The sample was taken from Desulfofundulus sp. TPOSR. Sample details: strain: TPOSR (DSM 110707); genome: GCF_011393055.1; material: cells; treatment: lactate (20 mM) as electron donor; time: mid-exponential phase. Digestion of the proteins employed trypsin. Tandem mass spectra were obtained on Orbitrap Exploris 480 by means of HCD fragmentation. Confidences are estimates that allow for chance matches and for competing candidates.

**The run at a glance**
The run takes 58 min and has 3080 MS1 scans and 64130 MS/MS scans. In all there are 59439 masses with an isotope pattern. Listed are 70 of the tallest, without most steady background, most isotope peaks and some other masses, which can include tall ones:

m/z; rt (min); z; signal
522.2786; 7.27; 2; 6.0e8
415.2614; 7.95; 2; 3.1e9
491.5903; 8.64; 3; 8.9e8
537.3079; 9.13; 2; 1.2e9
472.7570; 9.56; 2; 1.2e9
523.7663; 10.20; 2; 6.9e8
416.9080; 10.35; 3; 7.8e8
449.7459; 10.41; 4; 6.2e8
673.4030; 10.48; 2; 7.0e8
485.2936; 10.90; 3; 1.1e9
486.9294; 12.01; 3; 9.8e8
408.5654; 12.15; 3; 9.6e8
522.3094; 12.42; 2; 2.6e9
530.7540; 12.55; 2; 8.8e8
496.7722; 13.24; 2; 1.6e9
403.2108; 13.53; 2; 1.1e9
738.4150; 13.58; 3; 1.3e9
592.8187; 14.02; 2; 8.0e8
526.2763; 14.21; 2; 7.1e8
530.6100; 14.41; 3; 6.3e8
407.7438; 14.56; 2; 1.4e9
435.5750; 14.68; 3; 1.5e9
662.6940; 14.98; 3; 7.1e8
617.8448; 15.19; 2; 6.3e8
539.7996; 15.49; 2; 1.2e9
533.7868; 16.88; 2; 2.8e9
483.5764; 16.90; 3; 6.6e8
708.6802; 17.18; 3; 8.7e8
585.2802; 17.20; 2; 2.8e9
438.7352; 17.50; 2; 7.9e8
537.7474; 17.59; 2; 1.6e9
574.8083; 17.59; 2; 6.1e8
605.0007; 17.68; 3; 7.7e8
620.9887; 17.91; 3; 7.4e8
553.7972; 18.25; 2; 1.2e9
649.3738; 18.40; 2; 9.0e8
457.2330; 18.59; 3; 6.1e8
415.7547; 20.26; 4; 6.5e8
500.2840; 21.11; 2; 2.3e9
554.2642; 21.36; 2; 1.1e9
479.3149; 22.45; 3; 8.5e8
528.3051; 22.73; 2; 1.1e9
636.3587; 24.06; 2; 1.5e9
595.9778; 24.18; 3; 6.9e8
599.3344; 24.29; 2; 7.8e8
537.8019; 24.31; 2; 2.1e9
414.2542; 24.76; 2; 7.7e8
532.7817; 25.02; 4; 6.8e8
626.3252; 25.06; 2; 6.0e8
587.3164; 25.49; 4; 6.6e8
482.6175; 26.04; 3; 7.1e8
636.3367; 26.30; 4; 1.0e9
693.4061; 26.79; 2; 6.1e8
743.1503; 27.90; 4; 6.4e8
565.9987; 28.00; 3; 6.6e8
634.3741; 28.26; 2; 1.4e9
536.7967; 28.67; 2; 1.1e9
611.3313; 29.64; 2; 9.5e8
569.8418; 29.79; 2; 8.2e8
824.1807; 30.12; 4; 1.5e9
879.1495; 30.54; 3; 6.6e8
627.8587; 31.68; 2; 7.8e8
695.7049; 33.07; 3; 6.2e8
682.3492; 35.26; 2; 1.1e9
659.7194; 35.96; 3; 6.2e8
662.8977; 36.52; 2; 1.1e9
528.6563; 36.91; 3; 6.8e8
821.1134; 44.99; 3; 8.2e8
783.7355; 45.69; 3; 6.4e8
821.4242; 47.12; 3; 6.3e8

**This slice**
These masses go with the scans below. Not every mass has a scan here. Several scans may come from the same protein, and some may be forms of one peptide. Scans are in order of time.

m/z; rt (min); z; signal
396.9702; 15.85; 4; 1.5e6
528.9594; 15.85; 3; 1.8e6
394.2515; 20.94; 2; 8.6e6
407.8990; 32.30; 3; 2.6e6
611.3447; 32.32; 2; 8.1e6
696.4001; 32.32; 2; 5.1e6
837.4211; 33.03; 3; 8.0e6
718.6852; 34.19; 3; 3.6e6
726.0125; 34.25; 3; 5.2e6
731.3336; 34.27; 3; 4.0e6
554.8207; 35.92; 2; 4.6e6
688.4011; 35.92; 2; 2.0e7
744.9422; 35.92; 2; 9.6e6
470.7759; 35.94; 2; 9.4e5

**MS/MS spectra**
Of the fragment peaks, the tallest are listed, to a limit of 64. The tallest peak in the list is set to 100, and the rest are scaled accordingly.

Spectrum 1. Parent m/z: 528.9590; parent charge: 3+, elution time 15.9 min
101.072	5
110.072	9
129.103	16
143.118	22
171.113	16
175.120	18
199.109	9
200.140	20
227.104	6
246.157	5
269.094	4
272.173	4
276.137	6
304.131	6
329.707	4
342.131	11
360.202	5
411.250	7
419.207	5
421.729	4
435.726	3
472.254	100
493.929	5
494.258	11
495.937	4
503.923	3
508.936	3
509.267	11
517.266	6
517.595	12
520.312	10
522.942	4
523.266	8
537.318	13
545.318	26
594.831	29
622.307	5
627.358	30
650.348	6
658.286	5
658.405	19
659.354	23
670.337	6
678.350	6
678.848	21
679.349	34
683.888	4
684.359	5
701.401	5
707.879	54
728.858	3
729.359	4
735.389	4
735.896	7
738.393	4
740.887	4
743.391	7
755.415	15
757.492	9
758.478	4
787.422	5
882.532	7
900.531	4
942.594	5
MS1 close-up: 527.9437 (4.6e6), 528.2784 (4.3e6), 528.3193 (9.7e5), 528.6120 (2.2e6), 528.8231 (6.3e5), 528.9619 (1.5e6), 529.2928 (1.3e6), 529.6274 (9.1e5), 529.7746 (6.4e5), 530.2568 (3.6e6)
ID: VAPEDMGKVIGKQGR
Reliability: very high, 99%
Other contenders: -
Assignments: 175.120 y_1 | 360.202 y_3 | 545.318 y_5 | 658.405 y_6 | 329.707 y_6(2+) | 942.594 y_9 | 537.318 y_10(2+) | 594.831 y_11(2+) | 659.354 y_12(2+) | 707.879 y_13(2+) | 472.254 y_13(3+) | 743.391 y_14(2+) | 495.937 y_14(3+) | 171.113 b_2 | 650.348 y_12-18(2+) | 143.118 a_2 | 342.131 int PED | 658.286 int PEDMGK | 101.072 immonium Q

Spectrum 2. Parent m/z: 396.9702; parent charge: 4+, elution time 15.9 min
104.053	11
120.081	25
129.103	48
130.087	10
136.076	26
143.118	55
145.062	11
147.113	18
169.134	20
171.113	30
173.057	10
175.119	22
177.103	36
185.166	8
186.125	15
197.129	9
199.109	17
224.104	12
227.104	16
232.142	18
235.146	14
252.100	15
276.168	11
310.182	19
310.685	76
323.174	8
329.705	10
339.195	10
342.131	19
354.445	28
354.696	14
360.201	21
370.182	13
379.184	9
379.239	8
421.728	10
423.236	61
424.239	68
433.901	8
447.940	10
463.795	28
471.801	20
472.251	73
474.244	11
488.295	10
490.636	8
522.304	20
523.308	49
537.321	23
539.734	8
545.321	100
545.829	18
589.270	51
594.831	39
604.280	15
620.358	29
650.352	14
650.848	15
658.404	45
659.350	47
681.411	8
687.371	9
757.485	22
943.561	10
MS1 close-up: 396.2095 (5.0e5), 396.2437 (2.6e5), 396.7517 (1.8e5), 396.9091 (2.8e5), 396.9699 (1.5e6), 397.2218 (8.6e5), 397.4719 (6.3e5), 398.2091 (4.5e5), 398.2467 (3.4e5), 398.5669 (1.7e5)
Same neutral mass as scan 1, in a different charge state and at about the same time. Shared peaks include that scan's y_3, y_5, y_6, y_6(2+), y_10(2+), y_11(2+), y_12(2+) and y_13(3+).
ID: VAPEDMGKVIGKQGR
Reliability: very high, 99%
Other contenders: -
Assignments: 175.119 y_1 | 232.142 y_2 | 360.201 y_3 | 488.295 y_4 | 545.321 y_5 | 658.404 y_6 | 329.705 y_6(2+) | 379.239 y_7(2+) | 471.801 y_9(2+) | 537.321 y_10(2+) | 594.831 y_11(2+) | 659.350 y_12(2+) | 472.251 y_13(3+) | 354.445 y_13(4+) | 171.113 b_2 | 650.352 y_12-18(2+) | 650.848 y_12-17(2+) | 143.118 a_2 | 342.131 int PED | 104.053 immonium M | 354.696 y_13(4+) isotope

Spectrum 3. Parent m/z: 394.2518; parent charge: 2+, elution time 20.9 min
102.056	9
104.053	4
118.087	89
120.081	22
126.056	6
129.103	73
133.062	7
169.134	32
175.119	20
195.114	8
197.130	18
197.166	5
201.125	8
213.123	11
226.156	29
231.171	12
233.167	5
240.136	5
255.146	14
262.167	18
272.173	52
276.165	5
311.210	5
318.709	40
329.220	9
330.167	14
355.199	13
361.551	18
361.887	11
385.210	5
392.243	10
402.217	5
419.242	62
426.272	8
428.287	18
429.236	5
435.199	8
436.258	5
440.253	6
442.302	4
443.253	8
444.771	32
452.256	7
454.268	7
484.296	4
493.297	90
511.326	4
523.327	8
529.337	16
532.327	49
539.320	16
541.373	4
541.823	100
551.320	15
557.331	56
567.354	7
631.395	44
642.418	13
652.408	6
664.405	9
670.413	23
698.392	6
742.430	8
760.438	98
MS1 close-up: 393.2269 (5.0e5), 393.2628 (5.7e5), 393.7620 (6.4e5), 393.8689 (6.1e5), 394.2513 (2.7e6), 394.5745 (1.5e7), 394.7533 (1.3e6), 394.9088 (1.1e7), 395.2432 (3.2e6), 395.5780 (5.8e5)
ID: KVTVEIV
Reliability: high, 95%
Other contenders: -
Assignments: 118.087 y_1 | 231.171 y_2 | 329.220 b_3 | 428.287 b_4 | 557.331 b_5 | 670.413 b_6 | 311.210 b_3-18 | 539.320 b_5-18 | 652.408 b_6-18 | 529.337 a_5 | 642.418 a_6 | 102.056 immonium E
Apparently also in the isolation window: VPPKEVLFPR (3+, m/z 394.57): 175.119 y_1 | 197.130 b_2 | 272.173 y_2 | 419.242 y_3 | 532.327 y_4 | 551.320 b_5 | 631.395 y_5 | 760.438 y_6

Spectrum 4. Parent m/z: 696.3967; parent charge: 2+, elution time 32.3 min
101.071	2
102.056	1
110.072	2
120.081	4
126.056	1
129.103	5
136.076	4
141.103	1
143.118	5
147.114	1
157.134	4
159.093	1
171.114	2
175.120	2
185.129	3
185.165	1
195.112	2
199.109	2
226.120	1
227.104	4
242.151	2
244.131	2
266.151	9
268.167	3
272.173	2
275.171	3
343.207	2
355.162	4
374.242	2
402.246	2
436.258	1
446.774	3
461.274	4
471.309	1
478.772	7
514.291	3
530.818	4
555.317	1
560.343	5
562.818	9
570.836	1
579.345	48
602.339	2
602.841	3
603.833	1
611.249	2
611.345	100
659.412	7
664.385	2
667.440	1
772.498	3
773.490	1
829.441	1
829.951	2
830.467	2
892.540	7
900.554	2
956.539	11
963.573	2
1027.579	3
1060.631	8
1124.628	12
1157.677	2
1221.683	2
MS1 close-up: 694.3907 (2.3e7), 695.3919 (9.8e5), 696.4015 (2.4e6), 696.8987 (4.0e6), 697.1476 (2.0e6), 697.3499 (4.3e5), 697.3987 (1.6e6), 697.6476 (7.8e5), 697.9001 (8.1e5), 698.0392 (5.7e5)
ID: GLPPAPQM[Oxidation]IKAPR
Reliability: high, 95%
Other contenders: -
Assignments: 175.120 y_1 | 272.173 y_2 | 343.207 y_3 | 471.309 y_4 | 956.539 y_8 | 478.772 y_8(2+) | 1027.579 y_9 | 514.291 y_9(2+) | 1124.628 y_10 | 562.818 y_10(2+) | 1221.683 y_11 | 611.345 y_11(2+) | 171.114 b_2 | 268.167 b_3 | 436.258 b_5 | 892.540 y_8-64 | 446.774 y_8-64(2+) | 963.573 y_9-64 | 1060.631 y_10-64 | 530.818 y_10-64(2+) | 1157.677 y_11-64 | 579.345 y_11-64(2+) | 143.118 a_2 | 195.112 int PP | 226.120 int PQ | 266.151 int PPA | 101.071 immonium Q

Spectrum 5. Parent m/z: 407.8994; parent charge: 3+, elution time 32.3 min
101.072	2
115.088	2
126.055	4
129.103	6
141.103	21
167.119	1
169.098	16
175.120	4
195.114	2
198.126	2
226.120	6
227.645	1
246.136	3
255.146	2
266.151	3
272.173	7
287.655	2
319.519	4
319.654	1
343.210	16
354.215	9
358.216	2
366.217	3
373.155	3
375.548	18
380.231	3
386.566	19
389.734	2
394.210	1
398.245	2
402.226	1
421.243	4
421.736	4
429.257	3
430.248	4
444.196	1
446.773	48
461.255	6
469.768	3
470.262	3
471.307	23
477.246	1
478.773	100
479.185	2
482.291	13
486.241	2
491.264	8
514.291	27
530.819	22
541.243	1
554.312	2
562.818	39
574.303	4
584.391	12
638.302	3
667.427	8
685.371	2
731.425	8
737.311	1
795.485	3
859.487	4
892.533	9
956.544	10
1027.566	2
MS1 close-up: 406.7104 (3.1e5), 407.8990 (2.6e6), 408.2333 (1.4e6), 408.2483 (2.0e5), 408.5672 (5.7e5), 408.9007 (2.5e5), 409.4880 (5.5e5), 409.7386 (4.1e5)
Against scan 4, the neutral mass is about 170.10 Da lighter. The two peak together, so the shorter may have broken off the longer in the ion source. Shared peaks include that scan's y_1, y_2, y_3, y_4, y_8, y_8(2+), y_9(2+) and y_10(2+). Moved by the same mass: that scan's b_5 to 266.151 (b_3 here).
ID: PPAPQM[Oxidation]IKAPR
Reliability: very high, 99%
Other contenders: -
Assignments: 175.120 y_1 | 272.173 y_2 | 343.210 y_3 | 471.307 y_4 | 584.391 y_5 | 731.425 y_6 | 366.217 y_6(2+) | 859.487 y_7 | 430.248 y_7(2+) | 956.544 y_8 | 478.773 y_8(2+) | 319.519 y_8(3+) | 514.291 y_9(2+) | 562.818 y_10(2+) | 375.548 y_10(3+) | 195.114 b_2 | 266.151 b_3 | 491.264 b_5 | 638.302 b_6 | 255.146 y_2-17 | 227.645 y_4-17(2+) | 667.427 y_6-64 | 795.485 y_7-64 | 398.245 y_7-64(2+) | 421.736 y_7-17(2+) | 446.773 y_8-64(2+) | 470.262 y_8-17(2+) | 482.291 y_9-64(2+) | 530.819 y_10-64(2+) | 574.303 b_6-64 | 167.119 a_2 | 386.566 precursor-64(3+) | 402.226 precursor-17(3+) | 141.103 int PA-28 | 169.098 int PA | 198.126 int PQ-28 | 226.120 int PQ | 373.155 int PQM[Oxidation] | 394.210 int PAPQ | 444.196 int APQM[Oxidation] | 486.241 int PQM[Oxidation]I | 541.243 int PAPQM[Oxidation] | 685.371 int PQM[Oxidation]IKA | 101.072 immonium Q

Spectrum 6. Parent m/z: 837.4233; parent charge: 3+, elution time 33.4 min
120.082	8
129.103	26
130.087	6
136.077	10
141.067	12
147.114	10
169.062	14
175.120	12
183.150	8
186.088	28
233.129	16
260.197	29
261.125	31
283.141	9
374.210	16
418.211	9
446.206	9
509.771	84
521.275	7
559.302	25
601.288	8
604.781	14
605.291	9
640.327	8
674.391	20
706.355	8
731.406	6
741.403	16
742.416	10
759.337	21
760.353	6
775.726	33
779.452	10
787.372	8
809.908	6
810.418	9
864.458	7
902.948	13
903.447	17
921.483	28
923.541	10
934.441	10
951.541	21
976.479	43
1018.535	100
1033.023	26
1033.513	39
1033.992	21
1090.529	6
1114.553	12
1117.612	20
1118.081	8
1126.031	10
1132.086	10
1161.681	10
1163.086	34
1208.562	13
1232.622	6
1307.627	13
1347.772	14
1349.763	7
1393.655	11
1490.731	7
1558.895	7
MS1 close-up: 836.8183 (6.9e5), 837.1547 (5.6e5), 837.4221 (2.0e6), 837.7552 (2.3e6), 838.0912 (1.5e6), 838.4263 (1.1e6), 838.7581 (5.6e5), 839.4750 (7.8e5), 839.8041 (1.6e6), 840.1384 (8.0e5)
ID: ANPYIFWKEEDVPGGFERDIK
Reliability: very high, 99%
Other contenders: -
Assignments: 147.114 y_1 | 260.197 y_2 | 864.458 y_7 | 921.483 y_8 | 1018.535 y_9 | 509.771 y_9(2+) | 1117.612 y_10 | 559.302 y_10(2+) | 1232.622 y_11 | 1490.731 y_13 | 809.908 y_14(2+) | 902.948 y_15(2+) | 976.479 y_16(2+) | 1033.023 y_17(2+) | 1114.553 y_18(2+) | 1163.086 y_19(2+) | 775.726 y_19(3+) | 186.088 b_2 | 283.141 b_3 | 446.206 b_4 | 706.355 b_6 | 1393.655 b_11 | 1126.031 b_19(2+) | 129.103 y_1-18 | 130.087 y_1-17 | 169.062 b_2-17 | 418.211 a_4 | 233.129 int PY-28 | 261.125 int PY | 374.210 int PYI | 521.275 int PYIF | 120.082 immonium F | 136.077 immonium Y | 903.447 y_15(2+) isotope

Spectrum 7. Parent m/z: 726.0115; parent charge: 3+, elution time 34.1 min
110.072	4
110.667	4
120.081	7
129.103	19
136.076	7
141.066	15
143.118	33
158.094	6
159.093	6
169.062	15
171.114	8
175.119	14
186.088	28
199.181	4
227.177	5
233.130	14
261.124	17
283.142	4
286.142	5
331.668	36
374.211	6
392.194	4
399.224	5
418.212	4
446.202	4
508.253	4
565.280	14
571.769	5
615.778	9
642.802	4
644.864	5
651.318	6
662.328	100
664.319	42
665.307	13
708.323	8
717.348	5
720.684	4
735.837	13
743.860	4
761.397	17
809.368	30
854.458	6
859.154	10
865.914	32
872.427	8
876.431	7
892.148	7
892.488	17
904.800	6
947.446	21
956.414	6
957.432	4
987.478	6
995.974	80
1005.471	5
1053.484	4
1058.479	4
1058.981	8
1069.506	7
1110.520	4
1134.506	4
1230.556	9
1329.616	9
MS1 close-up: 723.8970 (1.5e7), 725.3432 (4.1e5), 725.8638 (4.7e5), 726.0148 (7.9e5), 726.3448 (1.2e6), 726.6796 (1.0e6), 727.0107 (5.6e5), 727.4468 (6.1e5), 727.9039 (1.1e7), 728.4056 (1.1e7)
Relative to scan 6, the neutral mass is about 334.24 Da lighter. The peaks in common include that scan's b_2, b_3 and b_4. Moved by the same mass, divided by the ion's charge: that scan's y_14(2+) to 642.802 (y_11(2+) here), y_15(2+) to 735.837 (y_12(2+) here), y_16(2+) to 809.368 (y_13(2+) here), y_17(2+) to 865.914 (y_14(2+) here), y_18(2+) to 947.446 (y_15(2+) here).
ID: ANPYIFWKEEDVPGGFER + a sodium ion in place of a proton (+21.982 Da) (site open)
Reliability: high, 90%
Other contenders: -
Assignments: 175.119 y_1 | 508.253 y_4 | 565.280 y_5 | 662.328 y_6 | 331.668 y_6(2+) | 761.397 y_7 | 876.431 y_8 | 1005.471 y_9 | 642.802 y_11(2+) | 735.837 y_12(2+) | 809.368 y_13(2+) | 865.914 y_14(2+) | 947.446 y_15(2+) | 995.974 y_16(2+) | 664.319 y_16(3+) | 186.088 b_2 | 283.142 b_3 | 446.202 b_4 | 708.323 b_11(2+) | 169.062 b_2-17 | 158.094 a_2 | 418.212 a_4 | 233.130 int PY-28 | 261.124 int PY | 374.211 int PYI | 120.081 immonium F | 136.076 immonium Y | 159.093 immonium W

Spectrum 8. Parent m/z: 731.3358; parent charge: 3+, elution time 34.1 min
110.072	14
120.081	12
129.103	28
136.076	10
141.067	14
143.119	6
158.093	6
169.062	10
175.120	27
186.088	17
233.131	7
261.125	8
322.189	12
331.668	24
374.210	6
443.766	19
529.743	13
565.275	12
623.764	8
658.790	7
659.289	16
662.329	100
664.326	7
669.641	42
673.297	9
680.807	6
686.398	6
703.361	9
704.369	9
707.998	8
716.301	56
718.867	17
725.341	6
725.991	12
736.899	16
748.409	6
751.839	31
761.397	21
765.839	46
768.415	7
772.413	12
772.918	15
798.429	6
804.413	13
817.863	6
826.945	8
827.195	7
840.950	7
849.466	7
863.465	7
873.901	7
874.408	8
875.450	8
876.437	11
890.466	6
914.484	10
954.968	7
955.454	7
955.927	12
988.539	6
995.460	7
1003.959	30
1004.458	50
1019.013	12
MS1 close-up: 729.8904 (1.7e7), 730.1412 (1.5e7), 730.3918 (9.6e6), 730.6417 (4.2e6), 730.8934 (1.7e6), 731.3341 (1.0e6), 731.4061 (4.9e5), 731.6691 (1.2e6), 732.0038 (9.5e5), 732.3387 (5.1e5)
ID: ANPYIFWKEEDVPGGFER with a potassium ion in place of a proton (+37.956 Da); the site is not settled
Reliability: low, 40%
Other contenders: -
Assignments: 175.120 y_1 | 565.275 y_5 | 662.329 y_6 | 331.668 y_6(2+) | 761.397 y_7 | 873.901 y_14(2+) | 1003.959 y_16(2+) | 669.641 y_16(3+) | 186.088 b_2 | 658.790 b_10(2+) | 716.301 b_11(2+) | 765.839 b_12(2+) | 169.062 b_2-17 | 158.093 a_2 | 233.131 int PY-28 | 261.125 int PY | 374.210 int PYI | 120.081 immonium F | 136.076 immonium Y | 874.408 y_14(2+) isotope | 1004.458 y_16(2+) isotope

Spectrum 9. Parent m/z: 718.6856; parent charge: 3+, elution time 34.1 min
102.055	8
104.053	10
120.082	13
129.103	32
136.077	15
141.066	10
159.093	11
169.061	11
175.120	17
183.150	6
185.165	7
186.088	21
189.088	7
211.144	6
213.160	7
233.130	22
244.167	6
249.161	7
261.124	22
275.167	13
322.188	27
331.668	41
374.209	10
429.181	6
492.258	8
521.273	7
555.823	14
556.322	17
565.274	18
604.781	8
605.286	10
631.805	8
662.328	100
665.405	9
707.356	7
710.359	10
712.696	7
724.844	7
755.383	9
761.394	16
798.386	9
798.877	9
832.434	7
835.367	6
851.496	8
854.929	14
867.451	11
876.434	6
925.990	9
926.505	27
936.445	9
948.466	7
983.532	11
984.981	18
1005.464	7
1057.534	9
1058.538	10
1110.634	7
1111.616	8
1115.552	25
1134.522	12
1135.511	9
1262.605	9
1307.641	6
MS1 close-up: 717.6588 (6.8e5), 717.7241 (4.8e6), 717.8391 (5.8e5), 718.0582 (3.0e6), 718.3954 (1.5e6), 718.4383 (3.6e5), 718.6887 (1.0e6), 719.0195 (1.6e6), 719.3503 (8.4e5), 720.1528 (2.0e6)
Relative to scan 7, the neutral mass is about 21.98 Da lighter. Shared peaks include scan 7's b_2, y_1, y_5, y_6, y_6(2+), y_7, y_8 and y_9. Shifted by that mass, divided by the ion's charge: that scan's y_11(2+) to 631.805, y_12(2+) to 724.844, y_13(2+) to 798.386, y_14(2+) to 854.929, y_15(2+) to 936.445.
ID: ANPYIFWKEEDVPGGFER
Reliability: very high, 99%
Other contenders: -
Assignments: 175.120 y_1 | 565.274 y_5 | 662.328 y_6 | 331.668 y_6(2+) | 761.394 y_7 | 876.434 y_8 | 1005.464 y_9 | 1134.522 y_10 | 1262.605 y_11 | 631.805 y_11(2+) | 724.844 y_12(2+) | 798.386 y_13(2+) | 854.929 y_14(2+) | 936.445 y_15(2+) | 984.981 y_16(2+) | 186.088 b_2 | 169.061 b_2-17 | 429.181 b_4-17 | 233.130 int PY-28 | 261.124 int PY | 374.209 int PYI | 707.356 int PYIFW | 102.055 immonium E | 120.082 immonium F | 136.077 immonium Y | 159.093 immonium W

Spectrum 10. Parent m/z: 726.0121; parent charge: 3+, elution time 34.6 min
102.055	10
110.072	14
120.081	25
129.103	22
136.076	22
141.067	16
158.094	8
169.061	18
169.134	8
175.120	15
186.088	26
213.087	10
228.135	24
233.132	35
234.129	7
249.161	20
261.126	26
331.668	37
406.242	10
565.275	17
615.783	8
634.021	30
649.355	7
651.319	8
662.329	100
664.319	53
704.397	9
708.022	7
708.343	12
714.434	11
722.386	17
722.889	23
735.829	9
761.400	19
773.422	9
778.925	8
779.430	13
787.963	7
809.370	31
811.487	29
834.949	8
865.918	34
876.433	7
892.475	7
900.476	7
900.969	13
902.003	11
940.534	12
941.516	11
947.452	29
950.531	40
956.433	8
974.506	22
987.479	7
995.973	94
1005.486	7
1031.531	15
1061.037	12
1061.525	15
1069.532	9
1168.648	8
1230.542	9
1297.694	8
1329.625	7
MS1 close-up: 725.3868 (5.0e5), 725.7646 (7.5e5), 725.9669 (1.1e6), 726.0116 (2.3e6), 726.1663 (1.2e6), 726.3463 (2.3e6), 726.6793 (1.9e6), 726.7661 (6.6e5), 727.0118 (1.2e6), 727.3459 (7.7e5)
The same precursor as scan 7. Shared peaks include scan 7's y_7, y_8, y_12(2+), y_13(2+), y_14(2+), y_15(2+), y_16(2+) and y_16(3+).
ID: ANPYIFWKEEDVPGGFER with a sodium ion in place of a proton (+21.982 Da); the site is not settled
Reliability: high, 90%
Other contenders: -
Assignments: 175.120 y_1 | 565.275 y_5 | 662.329 y_6 | 331.668 y_6(2+) | 761.400 y_7 | 876.433 y_8 | 735.829 y_12(2+) | 809.370 y_13(2+) | 865.918 y_14(2+) | 947.452 y_15(2+) | 995.973 y_16(2+) | 664.319 y_16(3+) | 186.088 b_2 | 169.061 b_2-17 | 158.094 a_2 | 233.132 int PY-28 | 261.126 int PY | 102.055 immonium E | 120.081 immonium F | 136.076 immonium Y

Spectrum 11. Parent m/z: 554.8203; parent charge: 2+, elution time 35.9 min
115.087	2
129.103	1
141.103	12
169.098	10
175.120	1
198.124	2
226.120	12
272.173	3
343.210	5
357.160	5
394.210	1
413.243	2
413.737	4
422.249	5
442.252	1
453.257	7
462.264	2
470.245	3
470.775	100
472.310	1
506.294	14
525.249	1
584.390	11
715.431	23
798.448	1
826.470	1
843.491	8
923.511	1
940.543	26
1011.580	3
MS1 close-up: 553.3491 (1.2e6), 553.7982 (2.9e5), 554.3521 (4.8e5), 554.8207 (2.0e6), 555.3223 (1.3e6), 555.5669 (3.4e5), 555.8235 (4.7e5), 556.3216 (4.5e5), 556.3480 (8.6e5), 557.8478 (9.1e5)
Compared with scan 5, this peptide measures about 113.05 Da lighter. Recurring here: that scan's y_1, y_2, y_3 and y_5. Shifted by that mass, divided by the ion's charge: scan 5's b_6 to 525.249 (b_5 here), y_8 to 843.491 (y_7 here), y_8(2+) to 422.249 (y_7(2+) here), y_10(2+) to 506.294 (y_9(2+) here).
ID: PAPQMIKAPR
Reliability: very high, 99%
Other contenders: -
Assignments: 175.120 y_1 | 272.173 y_2 | 343.210 y_3 | 584.390 y_5 | 715.431 y_6 | 843.491 y_7 | 422.249 y_7(2+) | 940.543 y_8 | 470.775 y_8(2+) | 1011.580 y_9 | 506.294 y_9(2+) | 169.098 b_2 | 394.210 b_4 | 525.249 b_5 | 826.470 y_7-17 | 413.737 y_7-17(2+) | 923.511 y_8-17 | 462.264 y_8-17(2+) | 141.103 a_2 | 198.124 int PQ-28 | 226.120 int PQ | 357.160 int PQM | 470.245 int PQMI

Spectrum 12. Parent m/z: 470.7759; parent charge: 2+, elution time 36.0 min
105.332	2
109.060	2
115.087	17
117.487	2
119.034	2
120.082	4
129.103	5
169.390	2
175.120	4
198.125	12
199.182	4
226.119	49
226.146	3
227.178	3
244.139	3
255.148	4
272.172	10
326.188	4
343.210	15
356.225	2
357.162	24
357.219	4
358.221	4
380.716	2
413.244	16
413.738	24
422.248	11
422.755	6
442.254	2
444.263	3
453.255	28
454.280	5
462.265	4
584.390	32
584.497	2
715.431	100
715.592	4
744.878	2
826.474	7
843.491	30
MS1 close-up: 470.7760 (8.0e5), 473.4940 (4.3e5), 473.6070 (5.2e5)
Against scan 11, this peptide measures about 168.09 Da lighter. The two peak together, so the shorter may have broken off the longer in the ion source. Recurring here: that scan's y_1, y_2, y_3, y_5, y_6, y_7 and y_7(2+). Moved by the same mass: scan 11's b_4 to 226.119 (b_2 here), b_5 to 357.162 (b_3 here).
ID: PQMIKAPR
Reliability: very high, 99%
Other contenders: -
Assignments: 175.120 y_1 | 272.172 y_2 | 343.210 y_3 | 584.390 y_5 | 715.431 y_6 | 358.221 y_6(2+) | 843.491 y_7 | 422.248 y_7(2+) | 226.119 b_2 | 357.162 b_3 | 255.148 y_2-17 | 454.280 y_4-17 | 413.738 y_7-17(2+) | 198.125 a_2 | 462.265 precursor-17(2+) | 444.263 int MIKA

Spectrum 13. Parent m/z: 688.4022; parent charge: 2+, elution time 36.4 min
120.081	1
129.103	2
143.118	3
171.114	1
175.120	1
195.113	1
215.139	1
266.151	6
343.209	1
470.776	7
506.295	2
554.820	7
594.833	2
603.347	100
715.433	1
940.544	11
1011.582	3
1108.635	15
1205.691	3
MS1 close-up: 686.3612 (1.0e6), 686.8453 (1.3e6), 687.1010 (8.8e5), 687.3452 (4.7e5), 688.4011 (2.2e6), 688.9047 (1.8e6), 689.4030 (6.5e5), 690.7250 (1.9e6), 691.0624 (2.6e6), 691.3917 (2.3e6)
Compared with scan 4, the neutral mass is about 15.99 Da lighter. Recurring here: that scan's b_2, y_1 and y_3. Moved by the same mass, divided by the ion's charge: that scan's y_8 to 940.544, y_8(2+) to 470.776, y_9 to 1011.582, y_9(2+) to 506.295, y_10 to 1108.635.
ID: GLPPAPQMIKAPR
Reliability: very high, 99%
Other contenders: -
Assignments: 175.120 y_1 | 343.209 y_3 | 715.433 y_6 | 940.544 y_8 | 470.776 y_8(2+) | 1011.582 y_9 | 506.295 y_9(2+) | 1108.635 y_10 | 554.820 y_10(2+) | 1205.691 y_11 | 603.347 y_11(2+) | 171.114 b_2 | 594.833 y_11-17(2+) | 143.118 a_2 | 195.113 int PP | 266.151 int PPA

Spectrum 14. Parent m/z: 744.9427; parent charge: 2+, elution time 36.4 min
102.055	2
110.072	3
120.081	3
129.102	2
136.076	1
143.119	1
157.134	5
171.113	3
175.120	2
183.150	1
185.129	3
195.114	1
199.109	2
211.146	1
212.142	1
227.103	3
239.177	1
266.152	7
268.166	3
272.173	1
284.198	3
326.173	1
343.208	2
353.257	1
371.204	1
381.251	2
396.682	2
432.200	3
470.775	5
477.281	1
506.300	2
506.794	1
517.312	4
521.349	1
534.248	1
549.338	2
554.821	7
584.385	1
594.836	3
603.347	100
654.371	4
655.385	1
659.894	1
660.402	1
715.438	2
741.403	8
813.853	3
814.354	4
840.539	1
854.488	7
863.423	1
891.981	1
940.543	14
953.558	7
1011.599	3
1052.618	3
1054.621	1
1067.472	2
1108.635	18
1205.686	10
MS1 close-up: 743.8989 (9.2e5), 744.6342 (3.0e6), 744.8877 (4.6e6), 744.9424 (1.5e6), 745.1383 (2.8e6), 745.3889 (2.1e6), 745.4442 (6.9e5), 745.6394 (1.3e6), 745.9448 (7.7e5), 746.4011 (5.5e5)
Against scan 13, this peptide measures about 113.08 Da heavier. The two peak together, so the shorter may have broken off the longer in the ion source. The peaks in common include that scan's y_3, y_6, y_8, y_8(2+), y_10, y_10(2+), y_11 and y_11(2+). Shifted by that mass: scan 13's b_2 to 284.198 (b_3 here).
ID: IGLPPAPQMIKAPR
Reliability: very high, 99%
Other contenders: -
Assignments: 175.120 y_1 | 272.173 y_2 | 343.208 y_3 | 584.385 y_5 | 715.438 y_6 | 940.543 y_8 | 470.775 y_8(2+) | 1108.635 y_10 | 554.821 y_10(2+) | 1205.686 y_11 | 603.347 y_11(2+) | 659.894 y_12(2+) | 171.113 b_2 | 284.198 b_3 | 381.251 b_4 | 549.338 b_6 | 594.836 y_11-17(2+) | 143.119 a_2 | 353.257 a_4 | 521.349 a_6 | 183.150 int LP-28 | 195.114 int PP | 211.146 int LP | 266.152 int PPA | 268.166 int GLP

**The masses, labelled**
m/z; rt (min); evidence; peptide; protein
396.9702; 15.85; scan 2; VAPEDMGKVIGKQGR; khpA
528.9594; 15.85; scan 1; VAPEDMGKVIGKQGR; khpA
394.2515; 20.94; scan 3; KVTVEIV; khpA
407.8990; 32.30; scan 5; PPAPQM[Oxidation]IKAPR; Dissimilatory sulfite reductase alpha subunit (A0A1M6D9M2)
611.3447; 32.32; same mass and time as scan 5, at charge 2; PPAPQM[Oxidation]IKAPR; Dissimilatory sulfite reductase alpha subunit (A0A1M6D9M2)
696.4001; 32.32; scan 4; GLPPAPQM[Oxidation]IKAPR; Dissimilatory sulfite reductase alpha subunit (A0A1M6D9M2)
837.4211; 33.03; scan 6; ANPYIFWKEEDVPGGFERDIK; Dissimilatory sulfite reductase alpha subunit (A0A1M6D9M2)
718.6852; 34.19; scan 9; ANPYIFWKEEDVPGGFER; Dissimilatory sulfite reductase alpha subunit (A0A1M6D9M2)
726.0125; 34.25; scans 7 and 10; ANPYIFWKEEDVPGGFER, carrying a sodium ion in place of a proton (+21.982 Da) at an undetermined site; Dissimilatory sulfite reductase alpha subunit (A0A1M6D9M2)
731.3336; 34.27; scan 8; ANPYIFWKEEDVPGGFER and a potassium ion in place of a proton (+37.956 Da), position not fixed by the fragments (only a guess); Dissimilatory sulfite reductase alpha subunit (A0A1M6D9M2), if the peptide is right
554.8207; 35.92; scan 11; PAPQMIKAPR; Dissimilatory sulfite reductase alpha subunit (A0A1M6D9M2)
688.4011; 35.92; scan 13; GLPPAPQMIKAPR; Dissimilatory sulfite reductase alpha subunit (A0A1M6D9M2)
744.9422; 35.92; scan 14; IGLPPAPQMIKAPR; Dissimilatory sulfite reductase alpha subunit (A0A1M6D9M2)
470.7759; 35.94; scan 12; PQMIKAPR; Dissimilatory sulfite reductase alpha subunit (A0A1M6D9M2)

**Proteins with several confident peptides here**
- Scans 1, 2 and 3: 2 peptides of RNA-binding protein KhpA (khpA, A0A1M6KUH4, Desulfofundulus thermosubterraneus). These scans cover residues 36-50 and 69-75 of its 75 residues.
- Scans 4, 5, 6, 7, 9, 10, 11, 12, 13 and 14: 7 peptides of Dissimilatory sulfite reductase alpha subunit (SAMN02745219_00872, A0A1M6D9M2, Desulfofundulus thermosubterraneus). These scans cover residues 429-463 of its 471 residues. Scan 8 may belong here too.